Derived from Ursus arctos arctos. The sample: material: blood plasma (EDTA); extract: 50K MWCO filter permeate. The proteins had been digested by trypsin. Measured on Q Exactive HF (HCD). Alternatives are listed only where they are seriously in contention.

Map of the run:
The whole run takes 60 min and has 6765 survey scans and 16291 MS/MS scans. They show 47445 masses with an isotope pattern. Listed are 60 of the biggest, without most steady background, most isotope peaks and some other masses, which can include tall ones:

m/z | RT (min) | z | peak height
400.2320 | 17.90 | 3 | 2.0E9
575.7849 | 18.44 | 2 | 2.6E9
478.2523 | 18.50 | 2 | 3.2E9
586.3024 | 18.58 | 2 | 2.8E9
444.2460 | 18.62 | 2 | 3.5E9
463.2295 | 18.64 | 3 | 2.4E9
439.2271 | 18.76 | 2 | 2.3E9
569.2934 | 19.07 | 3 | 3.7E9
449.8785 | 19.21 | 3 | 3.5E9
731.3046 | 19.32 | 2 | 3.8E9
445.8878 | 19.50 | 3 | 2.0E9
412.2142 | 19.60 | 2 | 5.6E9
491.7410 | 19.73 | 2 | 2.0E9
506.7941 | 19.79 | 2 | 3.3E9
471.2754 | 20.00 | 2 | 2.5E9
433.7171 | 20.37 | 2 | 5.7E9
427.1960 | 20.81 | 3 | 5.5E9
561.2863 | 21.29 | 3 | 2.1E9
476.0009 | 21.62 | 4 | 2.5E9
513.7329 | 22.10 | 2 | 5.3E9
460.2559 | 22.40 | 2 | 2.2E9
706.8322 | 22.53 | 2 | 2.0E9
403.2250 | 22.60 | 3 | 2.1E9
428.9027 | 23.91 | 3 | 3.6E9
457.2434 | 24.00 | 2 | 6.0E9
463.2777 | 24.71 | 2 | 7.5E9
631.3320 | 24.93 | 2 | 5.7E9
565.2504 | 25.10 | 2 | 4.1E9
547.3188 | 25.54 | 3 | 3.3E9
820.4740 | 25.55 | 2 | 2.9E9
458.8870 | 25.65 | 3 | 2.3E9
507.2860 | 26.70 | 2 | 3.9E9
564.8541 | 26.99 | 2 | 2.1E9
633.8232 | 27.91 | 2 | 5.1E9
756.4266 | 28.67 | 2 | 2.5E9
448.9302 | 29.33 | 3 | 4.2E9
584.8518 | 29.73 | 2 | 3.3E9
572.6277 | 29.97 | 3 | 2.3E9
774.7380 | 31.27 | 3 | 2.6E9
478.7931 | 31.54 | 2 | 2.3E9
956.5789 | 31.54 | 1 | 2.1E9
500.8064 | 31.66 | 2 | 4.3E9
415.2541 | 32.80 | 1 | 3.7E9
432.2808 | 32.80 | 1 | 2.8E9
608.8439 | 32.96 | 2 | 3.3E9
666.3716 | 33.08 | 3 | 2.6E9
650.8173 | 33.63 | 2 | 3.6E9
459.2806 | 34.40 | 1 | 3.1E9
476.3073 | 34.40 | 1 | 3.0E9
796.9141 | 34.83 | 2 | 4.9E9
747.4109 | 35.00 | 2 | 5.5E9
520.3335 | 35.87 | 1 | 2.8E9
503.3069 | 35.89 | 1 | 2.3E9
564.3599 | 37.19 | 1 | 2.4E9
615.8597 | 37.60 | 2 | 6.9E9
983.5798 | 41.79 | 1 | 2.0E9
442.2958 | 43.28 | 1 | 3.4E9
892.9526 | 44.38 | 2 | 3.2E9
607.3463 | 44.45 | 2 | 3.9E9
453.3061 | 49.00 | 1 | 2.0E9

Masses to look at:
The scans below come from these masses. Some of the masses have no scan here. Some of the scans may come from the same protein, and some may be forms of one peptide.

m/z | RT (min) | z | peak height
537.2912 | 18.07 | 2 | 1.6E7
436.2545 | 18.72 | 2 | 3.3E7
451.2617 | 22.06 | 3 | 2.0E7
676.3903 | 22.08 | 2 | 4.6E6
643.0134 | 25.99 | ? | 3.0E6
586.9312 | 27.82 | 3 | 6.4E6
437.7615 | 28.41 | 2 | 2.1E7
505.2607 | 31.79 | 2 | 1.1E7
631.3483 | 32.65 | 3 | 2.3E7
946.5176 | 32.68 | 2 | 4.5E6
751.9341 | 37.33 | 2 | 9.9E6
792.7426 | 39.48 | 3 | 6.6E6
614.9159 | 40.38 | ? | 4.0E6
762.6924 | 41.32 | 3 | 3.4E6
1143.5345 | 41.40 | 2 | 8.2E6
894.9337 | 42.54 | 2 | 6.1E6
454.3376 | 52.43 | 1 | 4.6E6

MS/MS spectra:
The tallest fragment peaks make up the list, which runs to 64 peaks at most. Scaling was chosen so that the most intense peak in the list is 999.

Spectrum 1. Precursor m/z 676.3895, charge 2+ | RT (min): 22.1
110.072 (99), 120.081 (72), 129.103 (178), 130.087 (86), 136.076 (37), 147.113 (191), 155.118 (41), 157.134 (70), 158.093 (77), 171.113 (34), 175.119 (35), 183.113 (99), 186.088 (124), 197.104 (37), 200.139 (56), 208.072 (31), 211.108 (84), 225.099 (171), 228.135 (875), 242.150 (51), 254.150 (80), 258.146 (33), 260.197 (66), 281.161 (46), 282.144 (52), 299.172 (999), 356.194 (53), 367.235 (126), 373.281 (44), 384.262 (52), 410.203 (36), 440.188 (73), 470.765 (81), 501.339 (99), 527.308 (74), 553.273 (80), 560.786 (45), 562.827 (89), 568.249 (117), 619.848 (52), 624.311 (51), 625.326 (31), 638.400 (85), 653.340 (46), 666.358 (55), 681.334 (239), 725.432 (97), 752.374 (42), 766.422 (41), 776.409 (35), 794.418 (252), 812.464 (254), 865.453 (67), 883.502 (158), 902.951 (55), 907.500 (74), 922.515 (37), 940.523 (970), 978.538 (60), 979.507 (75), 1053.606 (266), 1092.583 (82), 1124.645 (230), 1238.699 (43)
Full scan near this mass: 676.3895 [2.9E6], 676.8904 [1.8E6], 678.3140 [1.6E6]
Putative peptide: INALGASSHQLIK
Match probability: 0.99
Fragment ions:
| m/z | ion |
|---|---|
| 110.07 | imm H |
| 129.10 | y1-H2O |
| 130.09 | y1-NH3 |
| 147.11 | y1 |
| 158.09 | int NA-CO |
| 171.11 | int LG |
| 186.09 | int NA |
| 197.10 | int SH-CO |
| 200.14 | a2 |
| 211.11 | b2-NH3 |
| 225.10 | int SH |
| 228.14 | b2 |
| 242.15 | int QL |
| 260.20 | y2 |
| 281.16 | b3-H2O |
| 282.14 | b3-NH3 |
| 299.17 | b3 |
| 356.19 | int NALG |
| 373.28 | y3 |
| 440.19 | int SSHQ |
| 470.77 | y9^2 |
| 501.34 | y4 |
| 527.31 | y10^2 |
| 562.83 | y11^2 |
| 619.85 | y12^2 |
| 638.40 | y5 |
| 725.43 | y6 |
| 812.46 | y7 |
| 883.50 | y8 |
| 922.52 | y9-H2O |
| 940.52 | y9 |
| 1053.61 | y10 |
| 1092.58 | b11 |
| 1124.65 | y11 |
| 1238.70 | y12 |

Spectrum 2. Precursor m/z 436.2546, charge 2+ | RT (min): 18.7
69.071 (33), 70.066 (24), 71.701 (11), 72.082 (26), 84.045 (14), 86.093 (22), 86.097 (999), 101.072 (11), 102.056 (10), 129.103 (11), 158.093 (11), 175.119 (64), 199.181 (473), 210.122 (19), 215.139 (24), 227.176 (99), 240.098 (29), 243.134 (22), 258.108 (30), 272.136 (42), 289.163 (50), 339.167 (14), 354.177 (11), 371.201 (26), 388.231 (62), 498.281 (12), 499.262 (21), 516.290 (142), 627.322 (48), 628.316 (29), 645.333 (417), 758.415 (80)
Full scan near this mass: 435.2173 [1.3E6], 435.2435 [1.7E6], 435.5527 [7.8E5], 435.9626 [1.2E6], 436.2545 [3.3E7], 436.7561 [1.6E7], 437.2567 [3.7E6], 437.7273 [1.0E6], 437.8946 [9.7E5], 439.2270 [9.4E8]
Putative peptide: IIEQVNR
Match probability: 0.99
Fragment ions:
| m/z | ion |
|---|---|
| 72.08 | imm V |
| 84.05 | imm E-H2O |
| 86.10 | imm L/I |
| 101.07 | imm Q |
| 102.06 | imm E |
| 158.09 | y1-NH3 |
| 175.12 | y1 |
| 199.18 | a2 |
| 215.14 | int IE-CO |
| 227.18 | b2 |
| 240.10 | int EQ-H2O |
| 243.13 | int IE |
| 258.11 | int EQ |
| 272.14 | y2-NH3 |
| 289.16 | y2 |
| 371.20 | y3-NH3 |
| 388.23 | y3 |
| 498.28 | y4-H2O |
| 499.26 | y4-NH3 |
| 516.29 | y4 |
| 627.32 | y5-H2O |
| 645.33 | y5 |
| 758.42 | y6 |

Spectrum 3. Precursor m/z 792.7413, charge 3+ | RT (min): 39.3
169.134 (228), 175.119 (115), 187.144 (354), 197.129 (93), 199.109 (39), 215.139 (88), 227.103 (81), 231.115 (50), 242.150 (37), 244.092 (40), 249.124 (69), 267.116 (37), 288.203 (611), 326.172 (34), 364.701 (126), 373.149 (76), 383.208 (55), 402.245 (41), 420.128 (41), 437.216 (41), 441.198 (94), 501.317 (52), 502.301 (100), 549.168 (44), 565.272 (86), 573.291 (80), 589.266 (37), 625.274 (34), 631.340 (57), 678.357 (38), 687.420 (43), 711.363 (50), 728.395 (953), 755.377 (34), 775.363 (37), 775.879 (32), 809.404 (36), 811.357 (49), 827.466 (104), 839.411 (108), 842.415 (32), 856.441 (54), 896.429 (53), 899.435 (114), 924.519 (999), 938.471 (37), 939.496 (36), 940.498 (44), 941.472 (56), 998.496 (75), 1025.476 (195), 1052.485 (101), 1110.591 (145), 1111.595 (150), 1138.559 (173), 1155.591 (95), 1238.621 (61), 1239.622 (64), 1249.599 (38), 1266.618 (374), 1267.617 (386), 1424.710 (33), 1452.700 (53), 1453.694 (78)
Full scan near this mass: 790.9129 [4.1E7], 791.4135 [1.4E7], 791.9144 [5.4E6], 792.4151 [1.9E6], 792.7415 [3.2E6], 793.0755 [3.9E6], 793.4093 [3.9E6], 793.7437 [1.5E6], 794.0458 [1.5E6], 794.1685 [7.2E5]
Putative peptide: TIDQMLHGELQWPVPEVDLR
Match probability: 0.99
Fragment ions:
| m/z | ion |
|---|---|
| 175.12 | y1 |
| 187.14 | a2 |
| 197.13 | b2-H2O |
| 199.11 | int PE-CO |
| 215.14 | b2 |
| 227.10 | int PE |
| 242.15 | int LQ |
| 244.09 | int DQ |
| 288.20 | y2 |
| 326.17 | int VPE |
| 364.70 | y6^2 |
| 383.21 | int WPV |
| 437.22 | int LHGE |
| 441.20 | b4-NH3 |
| 502.30 | y4 |
| 589.27 | b5 |
| 631.34 | y5 |
| 711.36 | y6-NH3 |
| 728.40 | y6 |
| 827.47 | y7 |
| 839.41 | b7 |
| 896.43 | b8 |
| 924.52 | y8 |
| 1025.48 | b9 |
| 1110.59 | y9 |
| 1111.60 | y9+i |
| 1138.56 | b10 |
| 1238.62 | a11 |
| 1239.62 | a11+i |
| 1249.60 | b11-NH3 |
| 1266.62 | b11 |
| 1267.62 | b11+i |
| 1424.71 | a12 |
| 1452.70 | b12 |
| 1453.69 | b12+i |

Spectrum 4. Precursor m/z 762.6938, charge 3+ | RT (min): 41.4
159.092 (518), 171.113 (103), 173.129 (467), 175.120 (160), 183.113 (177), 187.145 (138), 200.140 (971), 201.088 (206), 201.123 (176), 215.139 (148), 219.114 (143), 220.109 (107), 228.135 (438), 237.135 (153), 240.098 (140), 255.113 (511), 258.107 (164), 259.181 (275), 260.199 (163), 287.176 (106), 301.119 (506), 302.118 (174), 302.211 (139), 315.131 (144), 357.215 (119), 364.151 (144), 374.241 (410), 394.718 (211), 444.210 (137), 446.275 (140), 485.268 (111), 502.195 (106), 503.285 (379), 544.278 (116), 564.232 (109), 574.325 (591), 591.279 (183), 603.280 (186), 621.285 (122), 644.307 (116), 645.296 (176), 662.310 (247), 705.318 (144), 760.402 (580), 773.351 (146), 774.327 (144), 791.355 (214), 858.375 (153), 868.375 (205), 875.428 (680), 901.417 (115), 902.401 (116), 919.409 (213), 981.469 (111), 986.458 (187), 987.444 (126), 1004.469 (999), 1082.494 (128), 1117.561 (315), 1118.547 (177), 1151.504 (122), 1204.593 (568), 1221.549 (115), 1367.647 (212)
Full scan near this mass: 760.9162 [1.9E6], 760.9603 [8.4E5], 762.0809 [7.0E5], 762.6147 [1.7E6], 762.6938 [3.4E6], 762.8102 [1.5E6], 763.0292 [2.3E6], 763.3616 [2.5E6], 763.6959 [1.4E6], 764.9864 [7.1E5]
Putative peptide: NLTDFAEQYSIEDWAENLK
Match probability: 0.99
Fragment ions:
| m/z | ion |
|---|---|
| 159.09 | imm W |
| 173.13 | int SI-CO |
| 183.11 | int SI-H2O |
| 187.15 | int LT-CO |
| 200.14 | a2 |
| 201.09 | int AE |
| 201.12 | int SI |
| 215.14 | int LT |
| 219.11 | int FA |
| 228.14 | b2 |
| 240.10 | int EQ-H2O |
| 258.11 | int EQ |
| 260.20 | y2 |
| 315.13 | int AEN |
| 357.22 | y3-NH3 |
| 364.15 | int TDF |
| 374.24 | y3 |
| 444.21 | b4 |
| 485.27 | y4-H2O |
| 502.20 | int EDWA |
| 503.29 | y4 |
| 574.33 | y5 |
| 591.28 | b5 |
| 644.31 | b6-H2O |
| 645.30 | b6-NH3 |
| 662.31 | b6 |
| 760.40 | y6 |
| 773.35 | b7-H2O |
| 774.33 | b7-NH3 |
| 791.36 | b7 |
| 875.43 | y7 |
| 901.42 | b8-H2O |
| 902.40 | b8-NH3 |
| 919.41 | b8 |
| 986.46 | y8-H2O |
| 987.44 | y8-NH3 |
| 1004.47 | y8 |
| 1082.49 | b9 |
| 1117.56 | y9 |
| 1151.50 | b10-H2O |
| 1204.59 | y10 |
| 1367.65 | y11 |

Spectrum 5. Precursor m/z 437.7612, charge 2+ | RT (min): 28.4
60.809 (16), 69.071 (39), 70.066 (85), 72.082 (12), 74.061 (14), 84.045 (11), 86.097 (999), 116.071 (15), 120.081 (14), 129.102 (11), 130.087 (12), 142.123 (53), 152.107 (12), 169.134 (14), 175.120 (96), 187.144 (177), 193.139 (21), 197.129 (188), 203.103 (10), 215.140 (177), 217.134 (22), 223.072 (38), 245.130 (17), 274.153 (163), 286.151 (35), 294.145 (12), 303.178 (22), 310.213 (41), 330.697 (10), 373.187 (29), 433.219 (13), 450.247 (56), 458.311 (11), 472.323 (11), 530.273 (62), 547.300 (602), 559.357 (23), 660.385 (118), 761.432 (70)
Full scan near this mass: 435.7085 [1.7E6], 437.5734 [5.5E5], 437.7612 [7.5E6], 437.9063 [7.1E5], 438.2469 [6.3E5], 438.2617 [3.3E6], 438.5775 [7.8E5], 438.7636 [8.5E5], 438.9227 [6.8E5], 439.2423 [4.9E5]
Putative peptide: ITIPFQR
Match probability: 0.99
Fragment ions:
| m/z | ion |
|---|---|
| 70.07 | imm P |
| 74.06 | imm T |
| 84.05 | imm Q-NH3 |
| 86.10 | imm L/I |
| 120.08 | imm F |
| 175.12 | y1 |
| 187.14 | a2 |
| 197.13 | b2-H2O |
| 215.14 | b2 |
| 217.13 | int PF-CO |
| 245.13 | int PF |
| 274.15 | y4^2 |
| 286.15 | y2-NH3 |
| 303.18 | y2 |
| 310.21 | b3-H2O |
| 330.70 | y5^2 |
| 373.19 | int PFQ |
| 433.22 | y3-NH3 |
| 450.25 | y3 |
| 530.27 | y4-NH3 |
| 547.30 | y4 |
| 660.39 | y5 |
| 761.43 | y6 |

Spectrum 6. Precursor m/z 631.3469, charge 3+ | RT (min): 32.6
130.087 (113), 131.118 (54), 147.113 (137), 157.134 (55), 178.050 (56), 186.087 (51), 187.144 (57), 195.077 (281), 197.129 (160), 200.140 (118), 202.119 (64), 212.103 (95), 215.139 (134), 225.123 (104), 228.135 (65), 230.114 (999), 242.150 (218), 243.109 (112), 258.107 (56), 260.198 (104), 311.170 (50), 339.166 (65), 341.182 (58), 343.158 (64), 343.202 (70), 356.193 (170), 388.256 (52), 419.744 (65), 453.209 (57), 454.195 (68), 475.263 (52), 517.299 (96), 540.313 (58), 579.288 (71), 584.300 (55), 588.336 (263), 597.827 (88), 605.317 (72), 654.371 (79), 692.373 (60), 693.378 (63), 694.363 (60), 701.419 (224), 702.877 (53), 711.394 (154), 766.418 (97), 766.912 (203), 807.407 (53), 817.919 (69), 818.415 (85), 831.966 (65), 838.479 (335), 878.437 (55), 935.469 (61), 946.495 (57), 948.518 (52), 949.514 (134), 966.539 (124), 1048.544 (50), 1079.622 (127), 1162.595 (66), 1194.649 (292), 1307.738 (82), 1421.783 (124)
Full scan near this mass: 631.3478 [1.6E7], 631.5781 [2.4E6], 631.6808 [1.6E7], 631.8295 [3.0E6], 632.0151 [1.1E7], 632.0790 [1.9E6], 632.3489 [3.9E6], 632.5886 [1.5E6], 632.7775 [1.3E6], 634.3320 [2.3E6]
Putative peptide: TQIQNIDIQHLAEQLK
Match probability: 0.99
Fragment ions:
| m/z | ion |
|---|---|
| 130.09 | y1-NH3 |
| 147.11 | y1 |
| 200.14 | int NI-CO |
| 202.12 | a2 |
| 212.10 | b2-H2O |
| 228.14 | int NI |
| 230.11 | b2 |
| 242.15 | int QI |
| 243.11 | int QN |
| 258.11 | int EQ |
| 260.20 | y2 |
| 343.20 | b3 |
| 356.19 | int IQN |
| 388.26 | y3 |
| 419.74 | y7^2 |
| 475.26 | y8-NH3^2 |
| 517.30 | y4 |
| 540.31 | y9^2 |
| 588.34 | y5 |
| 597.83 | y10^2 |
| 654.37 | y11^2 |
| 701.42 | y6 |
| 702.88 | y12-NH3^2 |
| 711.39 | y12^2 |
| 766.42 | y13-H2O^2 |
| 766.91 | y13-NH3^2 |
| 831.97 | y14^2 |
| 838.48 | y7 |
| 949.51 | y8-NH3 |
| 966.54 | y8 |
| 1079.62 | y9 |
| 1194.65 | y10 |
| 1307.74 | y11 |
| 1421.78 | y12 |

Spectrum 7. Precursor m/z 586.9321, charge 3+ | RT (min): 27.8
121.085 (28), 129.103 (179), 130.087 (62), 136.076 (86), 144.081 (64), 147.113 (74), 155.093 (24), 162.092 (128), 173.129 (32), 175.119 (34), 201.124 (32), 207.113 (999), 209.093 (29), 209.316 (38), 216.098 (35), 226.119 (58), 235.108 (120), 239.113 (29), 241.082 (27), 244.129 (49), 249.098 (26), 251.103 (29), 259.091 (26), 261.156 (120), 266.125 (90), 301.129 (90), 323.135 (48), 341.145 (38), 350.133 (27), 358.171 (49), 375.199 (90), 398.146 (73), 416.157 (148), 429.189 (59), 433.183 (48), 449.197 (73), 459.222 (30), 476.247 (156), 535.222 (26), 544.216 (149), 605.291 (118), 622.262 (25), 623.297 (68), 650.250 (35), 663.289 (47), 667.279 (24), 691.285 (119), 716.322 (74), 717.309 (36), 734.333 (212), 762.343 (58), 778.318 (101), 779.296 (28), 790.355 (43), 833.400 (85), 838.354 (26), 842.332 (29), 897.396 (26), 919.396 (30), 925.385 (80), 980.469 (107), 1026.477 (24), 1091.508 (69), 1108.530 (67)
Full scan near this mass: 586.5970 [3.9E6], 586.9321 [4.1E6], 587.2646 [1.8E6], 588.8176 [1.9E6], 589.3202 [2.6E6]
Putative peptide: SFDYHQFVEETNNK at M+1
Match probability: 0.99
Fragment ions:
| m/z | ion |
|---|---|
| 129.10 | y1-H2O |
| 130.09 | y1-NH3 |
| 136.08 | imm Y |
| 147.11 | y1 |
| 207.11 | a2 |
| 216.10 | int TN |
| 235.11 | b2 |
| 241.08 | int EE-H2O |
| 244.13 | y2-NH3 |
| 259.09 | int EE |
| 261.16 | y2 |
| 266.13 | int HQ |
| 301.13 | int YH |
| 350.13 | b3 |
| 358.17 | y3-NH3 |
| 375.20 | y3 |
| 416.16 | int DYH |
| 429.19 | int YHQ |
| 459.22 | y4-NH3 |
| 476.25 | y4 |
| 544.22 | int DYHQ |
| 605.29 | y5 |
| 623.30 | y10^2 |
| 716.32 | y6-H2O |
| 717.31 | y6-NH3 |
| 734.33 | y6 |
| 762.34 | y12^2 |
| 778.32 | b6 |
| 833.40 | y7 |
| 897.40 | a7 |
| 925.39 | b7 |
| 980.47 | y8 |
| 1091.51 | y9-NH3 |
| 1108.53 | y9 |

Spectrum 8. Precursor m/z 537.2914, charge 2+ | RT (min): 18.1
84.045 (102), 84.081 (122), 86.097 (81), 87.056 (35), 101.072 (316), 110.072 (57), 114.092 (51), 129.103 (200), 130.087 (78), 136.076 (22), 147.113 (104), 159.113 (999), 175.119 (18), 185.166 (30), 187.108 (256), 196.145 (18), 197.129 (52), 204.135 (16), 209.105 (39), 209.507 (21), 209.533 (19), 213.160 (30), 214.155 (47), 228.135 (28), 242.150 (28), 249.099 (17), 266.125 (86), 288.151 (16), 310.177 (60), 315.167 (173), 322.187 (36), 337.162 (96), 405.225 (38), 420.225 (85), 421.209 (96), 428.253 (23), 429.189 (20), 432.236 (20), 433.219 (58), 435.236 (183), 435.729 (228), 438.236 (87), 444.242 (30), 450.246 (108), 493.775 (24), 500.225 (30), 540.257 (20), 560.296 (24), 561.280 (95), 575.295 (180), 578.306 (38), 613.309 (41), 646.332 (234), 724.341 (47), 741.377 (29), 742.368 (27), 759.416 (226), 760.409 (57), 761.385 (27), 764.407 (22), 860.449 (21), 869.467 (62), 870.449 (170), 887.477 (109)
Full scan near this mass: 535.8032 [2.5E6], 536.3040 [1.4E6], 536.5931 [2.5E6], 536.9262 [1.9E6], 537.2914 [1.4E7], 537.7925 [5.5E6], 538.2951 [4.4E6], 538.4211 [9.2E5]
Putative peptide: SVQLAHQYK
Match probability: 0.99
Fragment ions:
| m/z | ion |
|---|---|
| 84.05 | imm Q-NH3 |
| 84.08 | imm K-NH3 |
| 86.10 | imm L/I |
| 101.07 | imm Q |
| 110.07 | imm H |
| 129.10 | y1-H2O |
| 130.09 | y1-NH3 |
| 136.08 | imm Y |
| 147.11 | y1 |
| 159.11 | a2 |
| 187.11 | b2 |
| 209.11 | int AH |
| 214.16 | int QL-CO |
| 228.14 | int VQ |
| 242.15 | int QL |
| 266.13 | int HQ |
| 288.15 | y4^2 |
| 310.18 | y2 |
| 315.17 | b3 |
| 322.19 | int LAH |
| 337.16 | int AHQ |
| 420.23 | y3-H2O |
| 421.21 | y3-NH3 |
| 428.25 | b4 |
| 429.19 | int HQY |
| 435.73 | y7-NH3^2 |
| 438.24 | y3 |
| 444.24 | y7^2 |
| 450.25 | int QLAH |
| 493.78 | y8^2 |
| 500.23 | int AHQY |
| 575.30 | y4 |
| 646.33 | y5 |
| 759.42 | y6 |
| 764.41 | b7 |
| 870.45 | y7-NH3 |
| 887.48 | y7 |

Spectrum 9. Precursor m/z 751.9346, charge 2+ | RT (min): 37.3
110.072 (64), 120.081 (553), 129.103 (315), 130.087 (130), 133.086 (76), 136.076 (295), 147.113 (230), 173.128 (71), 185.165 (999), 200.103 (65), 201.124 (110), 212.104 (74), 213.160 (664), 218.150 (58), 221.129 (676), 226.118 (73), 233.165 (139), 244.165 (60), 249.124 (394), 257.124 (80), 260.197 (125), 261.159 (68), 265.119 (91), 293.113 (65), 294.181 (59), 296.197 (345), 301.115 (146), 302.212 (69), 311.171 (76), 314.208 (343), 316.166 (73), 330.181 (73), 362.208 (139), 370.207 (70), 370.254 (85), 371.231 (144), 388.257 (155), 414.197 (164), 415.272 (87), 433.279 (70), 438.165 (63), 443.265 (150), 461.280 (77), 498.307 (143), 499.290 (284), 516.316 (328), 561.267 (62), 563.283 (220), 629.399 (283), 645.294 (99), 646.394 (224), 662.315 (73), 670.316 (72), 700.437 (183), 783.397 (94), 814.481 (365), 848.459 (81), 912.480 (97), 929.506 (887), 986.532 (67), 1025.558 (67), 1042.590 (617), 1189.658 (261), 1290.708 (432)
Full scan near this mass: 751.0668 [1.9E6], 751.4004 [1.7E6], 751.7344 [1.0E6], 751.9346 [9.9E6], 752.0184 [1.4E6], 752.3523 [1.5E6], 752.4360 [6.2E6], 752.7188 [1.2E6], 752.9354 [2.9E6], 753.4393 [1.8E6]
Putative peptide: LVTFIDNAIQQLK
Match probability: 0.99
Fragment ions:
| m/z | ion |
|---|---|
| 120.08 | imm F |
| 129.10 | y1-H2O |
| 130.09 | y1-NH3 |
| 147.11 | y1 |
| 173.13 | int VT-CO |
| 185.17 | a2 |
| 201.12 | int VT |
| 213.16 | b2 |
| 221.13 | int TF-CO |
| 233.17 | int FI-CO |
| 249.12 | int TF |
| 257.12 | int QQ |
| 260.20 | y2 |
| 261.16 | int FI |
| 296.20 | b3-H2O |
| 301.12 | int DNA |
| 314.21 | b3 |
| 362.21 | int TFI |
| 370.21 | int IQQ |
| 371.23 | y3-NH3 |
| 388.26 | y3 |
| 414.20 | int IDNA |
| 433.28 | a4 |
| 443.27 | b4-H2O |
| 461.28 | b4 |
| 498.31 | y4-H2O |
| 499.29 | y4-NH3 |
| 516.32 | y4 |
| 629.40 | y5 |
| 700.44 | y6 |
| 814.48 | y7 |
| 912.48 | y8-NH3 |
| 929.51 | y8 |
| 1025.56 | y9-NH3 |
| 1042.59 | y9 |
| 1189.66 | y10 |
| 1290.71 | y11 |

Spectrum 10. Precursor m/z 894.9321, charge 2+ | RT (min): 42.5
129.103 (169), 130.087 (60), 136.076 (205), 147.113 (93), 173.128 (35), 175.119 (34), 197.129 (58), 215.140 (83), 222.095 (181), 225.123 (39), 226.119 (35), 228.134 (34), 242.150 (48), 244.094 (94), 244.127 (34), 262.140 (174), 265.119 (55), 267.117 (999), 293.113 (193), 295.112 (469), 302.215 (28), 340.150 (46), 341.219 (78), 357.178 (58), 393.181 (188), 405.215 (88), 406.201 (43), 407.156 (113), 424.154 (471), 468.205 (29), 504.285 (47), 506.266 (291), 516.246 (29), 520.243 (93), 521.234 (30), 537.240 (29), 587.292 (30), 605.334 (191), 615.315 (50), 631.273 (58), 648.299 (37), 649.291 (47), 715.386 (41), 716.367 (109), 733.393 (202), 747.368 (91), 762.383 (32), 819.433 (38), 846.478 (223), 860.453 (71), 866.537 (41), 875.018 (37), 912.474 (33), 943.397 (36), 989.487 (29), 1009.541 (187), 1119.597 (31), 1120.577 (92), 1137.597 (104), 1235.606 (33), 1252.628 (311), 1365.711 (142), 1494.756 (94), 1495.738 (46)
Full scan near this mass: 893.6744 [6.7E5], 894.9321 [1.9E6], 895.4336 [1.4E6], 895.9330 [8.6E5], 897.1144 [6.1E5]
Putative peptide: MYEIDQYIQVLMDK
Match probability: 0.99
Fragment ions:
| m/z | ion |
|---|---|
| 129.10 | y1-H2O |
| 130.09 | y1-NH3 |
| 136.08 | imm Y |
| 147.11 | y1 |
| 228.13 | int QV |
| 242.15 | int IQ |
| 244.09 | int DQ |
| 244.13 | y2-H2O |
| 262.14 | y2 |
| 265.12 | int YE-CO |
| 267.12 | a2 |
| 293.11 | int YE |
| 295.11 | b2 |
| 341.22 | int IQV |
| 357.18 | int IDQ |
| 393.18 | y3 |
| 405.22 | int QYI |
| 406.20 | int YEI |
| 407.16 | int DQY |
| 424.15 | b3 |
| 504.29 | int YIQV |
| 506.27 | y4 |
| 520.24 | int IDQY |
| 537.24 | b4 |
| 605.33 | y5 |
| 715.39 | y6-H2O |
| 716.37 | y6-NH3 |
| 733.39 | y6 |
| 846.48 | y7 |
| 943.40 | b7 |
| 1009.54 | y8 |
| 1119.60 | y9-H2O |
| 1120.58 | y9-NH3 |
| 1137.60 | y9 |
| 1235.61 | y10-NH3 |
| 1252.63 | y10 |
| 1365.71 | y11 |
| 1494.76 | y12 |

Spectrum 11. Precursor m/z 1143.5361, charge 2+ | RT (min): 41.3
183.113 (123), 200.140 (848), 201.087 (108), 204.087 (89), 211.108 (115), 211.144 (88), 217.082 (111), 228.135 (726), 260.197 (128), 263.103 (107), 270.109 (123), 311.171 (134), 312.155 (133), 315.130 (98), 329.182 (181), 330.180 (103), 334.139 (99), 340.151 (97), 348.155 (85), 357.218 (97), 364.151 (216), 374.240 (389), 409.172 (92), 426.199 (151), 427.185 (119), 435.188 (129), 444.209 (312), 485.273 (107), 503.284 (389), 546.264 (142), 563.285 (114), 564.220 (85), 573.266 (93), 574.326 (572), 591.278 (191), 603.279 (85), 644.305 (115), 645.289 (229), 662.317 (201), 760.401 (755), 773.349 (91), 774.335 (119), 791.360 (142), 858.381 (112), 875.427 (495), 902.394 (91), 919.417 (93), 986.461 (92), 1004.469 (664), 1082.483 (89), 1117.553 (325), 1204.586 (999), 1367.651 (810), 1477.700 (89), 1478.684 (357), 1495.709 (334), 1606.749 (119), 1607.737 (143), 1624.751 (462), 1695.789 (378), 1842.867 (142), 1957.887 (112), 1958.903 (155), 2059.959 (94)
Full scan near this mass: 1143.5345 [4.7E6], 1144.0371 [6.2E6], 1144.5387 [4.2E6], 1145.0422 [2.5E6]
The same neutral mass as scan 4, at another charge and at about the same time. Shared peaks include that scan's y4, y5, y6, y7, y8, y9, y10 and y11.
Putative peptide: NLTDFAEQYSIEDWAENLK
Match probability: 0.99
Fragment ions:
| m/z | ion |
|---|---|
| 200.14 | a2 |
| 201.09 | int AE |
| 211.11 | b2-NH3 |
| 217.08 | int TD |
| 228.14 | b2 |
| 260.20 | y2 |
| 263.10 | int DF |
| 311.17 | b3-H2O |
| 312.16 | b3-NH3 |
| 315.13 | int AEN |
| 329.18 | b3 |
| 334.14 | int DFA |
| 348.16 | int FAE |
| 364.15 | int TDF |
| 374.24 | y3 |
| 426.20 | b4-H2O |
| 427.19 | b4-NH3 |
| 435.19 | int TDFA |
| 444.21 | b4 |
| 485.27 | y4-H2O |
| 503.28 | y4 |
| 563.29 | a5 |
| 573.27 | b5-H2O |
| 574.33 | y5 |
| 591.28 | b5 |
| 644.31 | b6-H2O |
| 645.29 | b6-NH3 |
| 662.32 | b6 |
| 760.40 | y6 |
| 773.35 | b7-H2O |
| 774.34 | b7-NH3 |
| 791.36 | b7 |
| 875.43 | y7 |
| 902.39 | b8-NH3 |
| 919.42 | b8 |
| 986.46 | y8-H2O |
| 1004.47 | y8 |
| 1082.48 | b9 |
| 1117.55 | y9 |
| 1204.59 | y10 |
| 1367.65 | y11 |
| 1477.70 | y12-H2O |
| 1478.68 | y12-NH3 |
| 1495.71 | y12 |
| 1606.75 | y13-H2O |
| 1607.74 | y13-NH3 |
| 1624.75 | y13 |
| 1695.79 | y14 |
| 1842.87 | y15 |
| 1957.89 | y16 |
| 1958.90 | y16+i |

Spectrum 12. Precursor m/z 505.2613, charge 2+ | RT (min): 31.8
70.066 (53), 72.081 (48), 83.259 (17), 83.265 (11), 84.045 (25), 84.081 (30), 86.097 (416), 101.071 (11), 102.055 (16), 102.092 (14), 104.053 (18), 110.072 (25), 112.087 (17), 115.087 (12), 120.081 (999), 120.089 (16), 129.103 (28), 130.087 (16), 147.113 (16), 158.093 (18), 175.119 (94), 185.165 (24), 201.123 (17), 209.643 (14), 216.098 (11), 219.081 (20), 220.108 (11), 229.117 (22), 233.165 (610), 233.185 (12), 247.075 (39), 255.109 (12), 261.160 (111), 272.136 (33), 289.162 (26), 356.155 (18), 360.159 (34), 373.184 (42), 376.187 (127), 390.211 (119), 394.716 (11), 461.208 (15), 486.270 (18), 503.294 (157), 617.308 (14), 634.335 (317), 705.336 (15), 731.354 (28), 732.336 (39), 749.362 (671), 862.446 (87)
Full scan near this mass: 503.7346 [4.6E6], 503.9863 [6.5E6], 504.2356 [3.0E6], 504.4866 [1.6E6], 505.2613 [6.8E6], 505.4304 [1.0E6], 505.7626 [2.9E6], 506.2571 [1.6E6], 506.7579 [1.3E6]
Putative peptide: FLDMLTNR
Match probability: 0.99
Fragment ions:
| m/z | ion |
|---|---|
| 86.10 | imm L/I |
| 104.05 | imm M |
| 112.09 | imm R-NH3 |
| 120.08 | imm F |
| 158.09 | y1-NH3 |
| 175.12 | y1 |
| 201.12 | int LD-CO |
| 216.10 | int TN |
| 219.08 | int DM-CO |
| 229.12 | int LD |
| 233.17 | a2 |
| 247.08 | int DM |
| 261.16 | b2 |
| 272.14 | y2-NH3 |
| 289.16 | y2 |
| 360.16 | int LDM |
| 373.18 | y3-NH3 |
| 376.19 | b3 |
| 390.21 | y3 |
| 461.21 | int DMLT |
| 486.27 | y4-NH3 |
| 503.29 | y4 |
| 617.31 | y5-NH3 |
| 634.34 | y5 |
| 731.35 | y6-H2O |
| 732.34 | y6-NH3 |
| 749.36 | y6 |
| 862.45 | y7 |

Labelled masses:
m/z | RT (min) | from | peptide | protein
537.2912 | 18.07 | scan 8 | SVQLAHQYK | APOB
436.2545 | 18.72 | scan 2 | IIEQVNR | APOB
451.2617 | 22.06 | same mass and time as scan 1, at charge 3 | INALGASSHQLIK | APOB
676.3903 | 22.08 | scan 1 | INALGASSHQLIK | APOB
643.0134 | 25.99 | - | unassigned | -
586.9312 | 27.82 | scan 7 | SFDYHQFVEETNNK at M+1 | APOB
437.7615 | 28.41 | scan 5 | ITIPFQR | APOB
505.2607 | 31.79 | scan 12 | FLDMLTNR | APOB
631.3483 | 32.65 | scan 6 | TQIQNIDIQHLAEQLK | APOB
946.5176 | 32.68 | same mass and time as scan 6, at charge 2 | TQIQNIDIQHLAEQLK | APOB
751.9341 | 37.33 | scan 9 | LVTFIDNAIQQLK | APOB
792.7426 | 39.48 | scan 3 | TIDQMLHGELQWPVPEVDLR | APOB
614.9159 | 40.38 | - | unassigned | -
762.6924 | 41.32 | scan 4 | NLTDFAEQYSIEDWAENLK | APOB
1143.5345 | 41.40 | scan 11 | NLTDFAEQYSIEDWAENLK | APOB
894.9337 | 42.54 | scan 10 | MYEIDQYIQVLMDK | APOB
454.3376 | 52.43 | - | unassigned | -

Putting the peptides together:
- Scans 1, 2, 3, 4, 5, 6, 7, 8, 9, 10, 11 and 12: 11 peptides of Apolipoprotein B-100 (APOB, A0A8M1F8I6, Ursus maritimus). These scans cover residues 2265-2280, 2297-2303, 2328-2363, 2387-2399, 2406-2420, 2423-2436, 2554-2572 and 2669-2688 of its 4441 residues.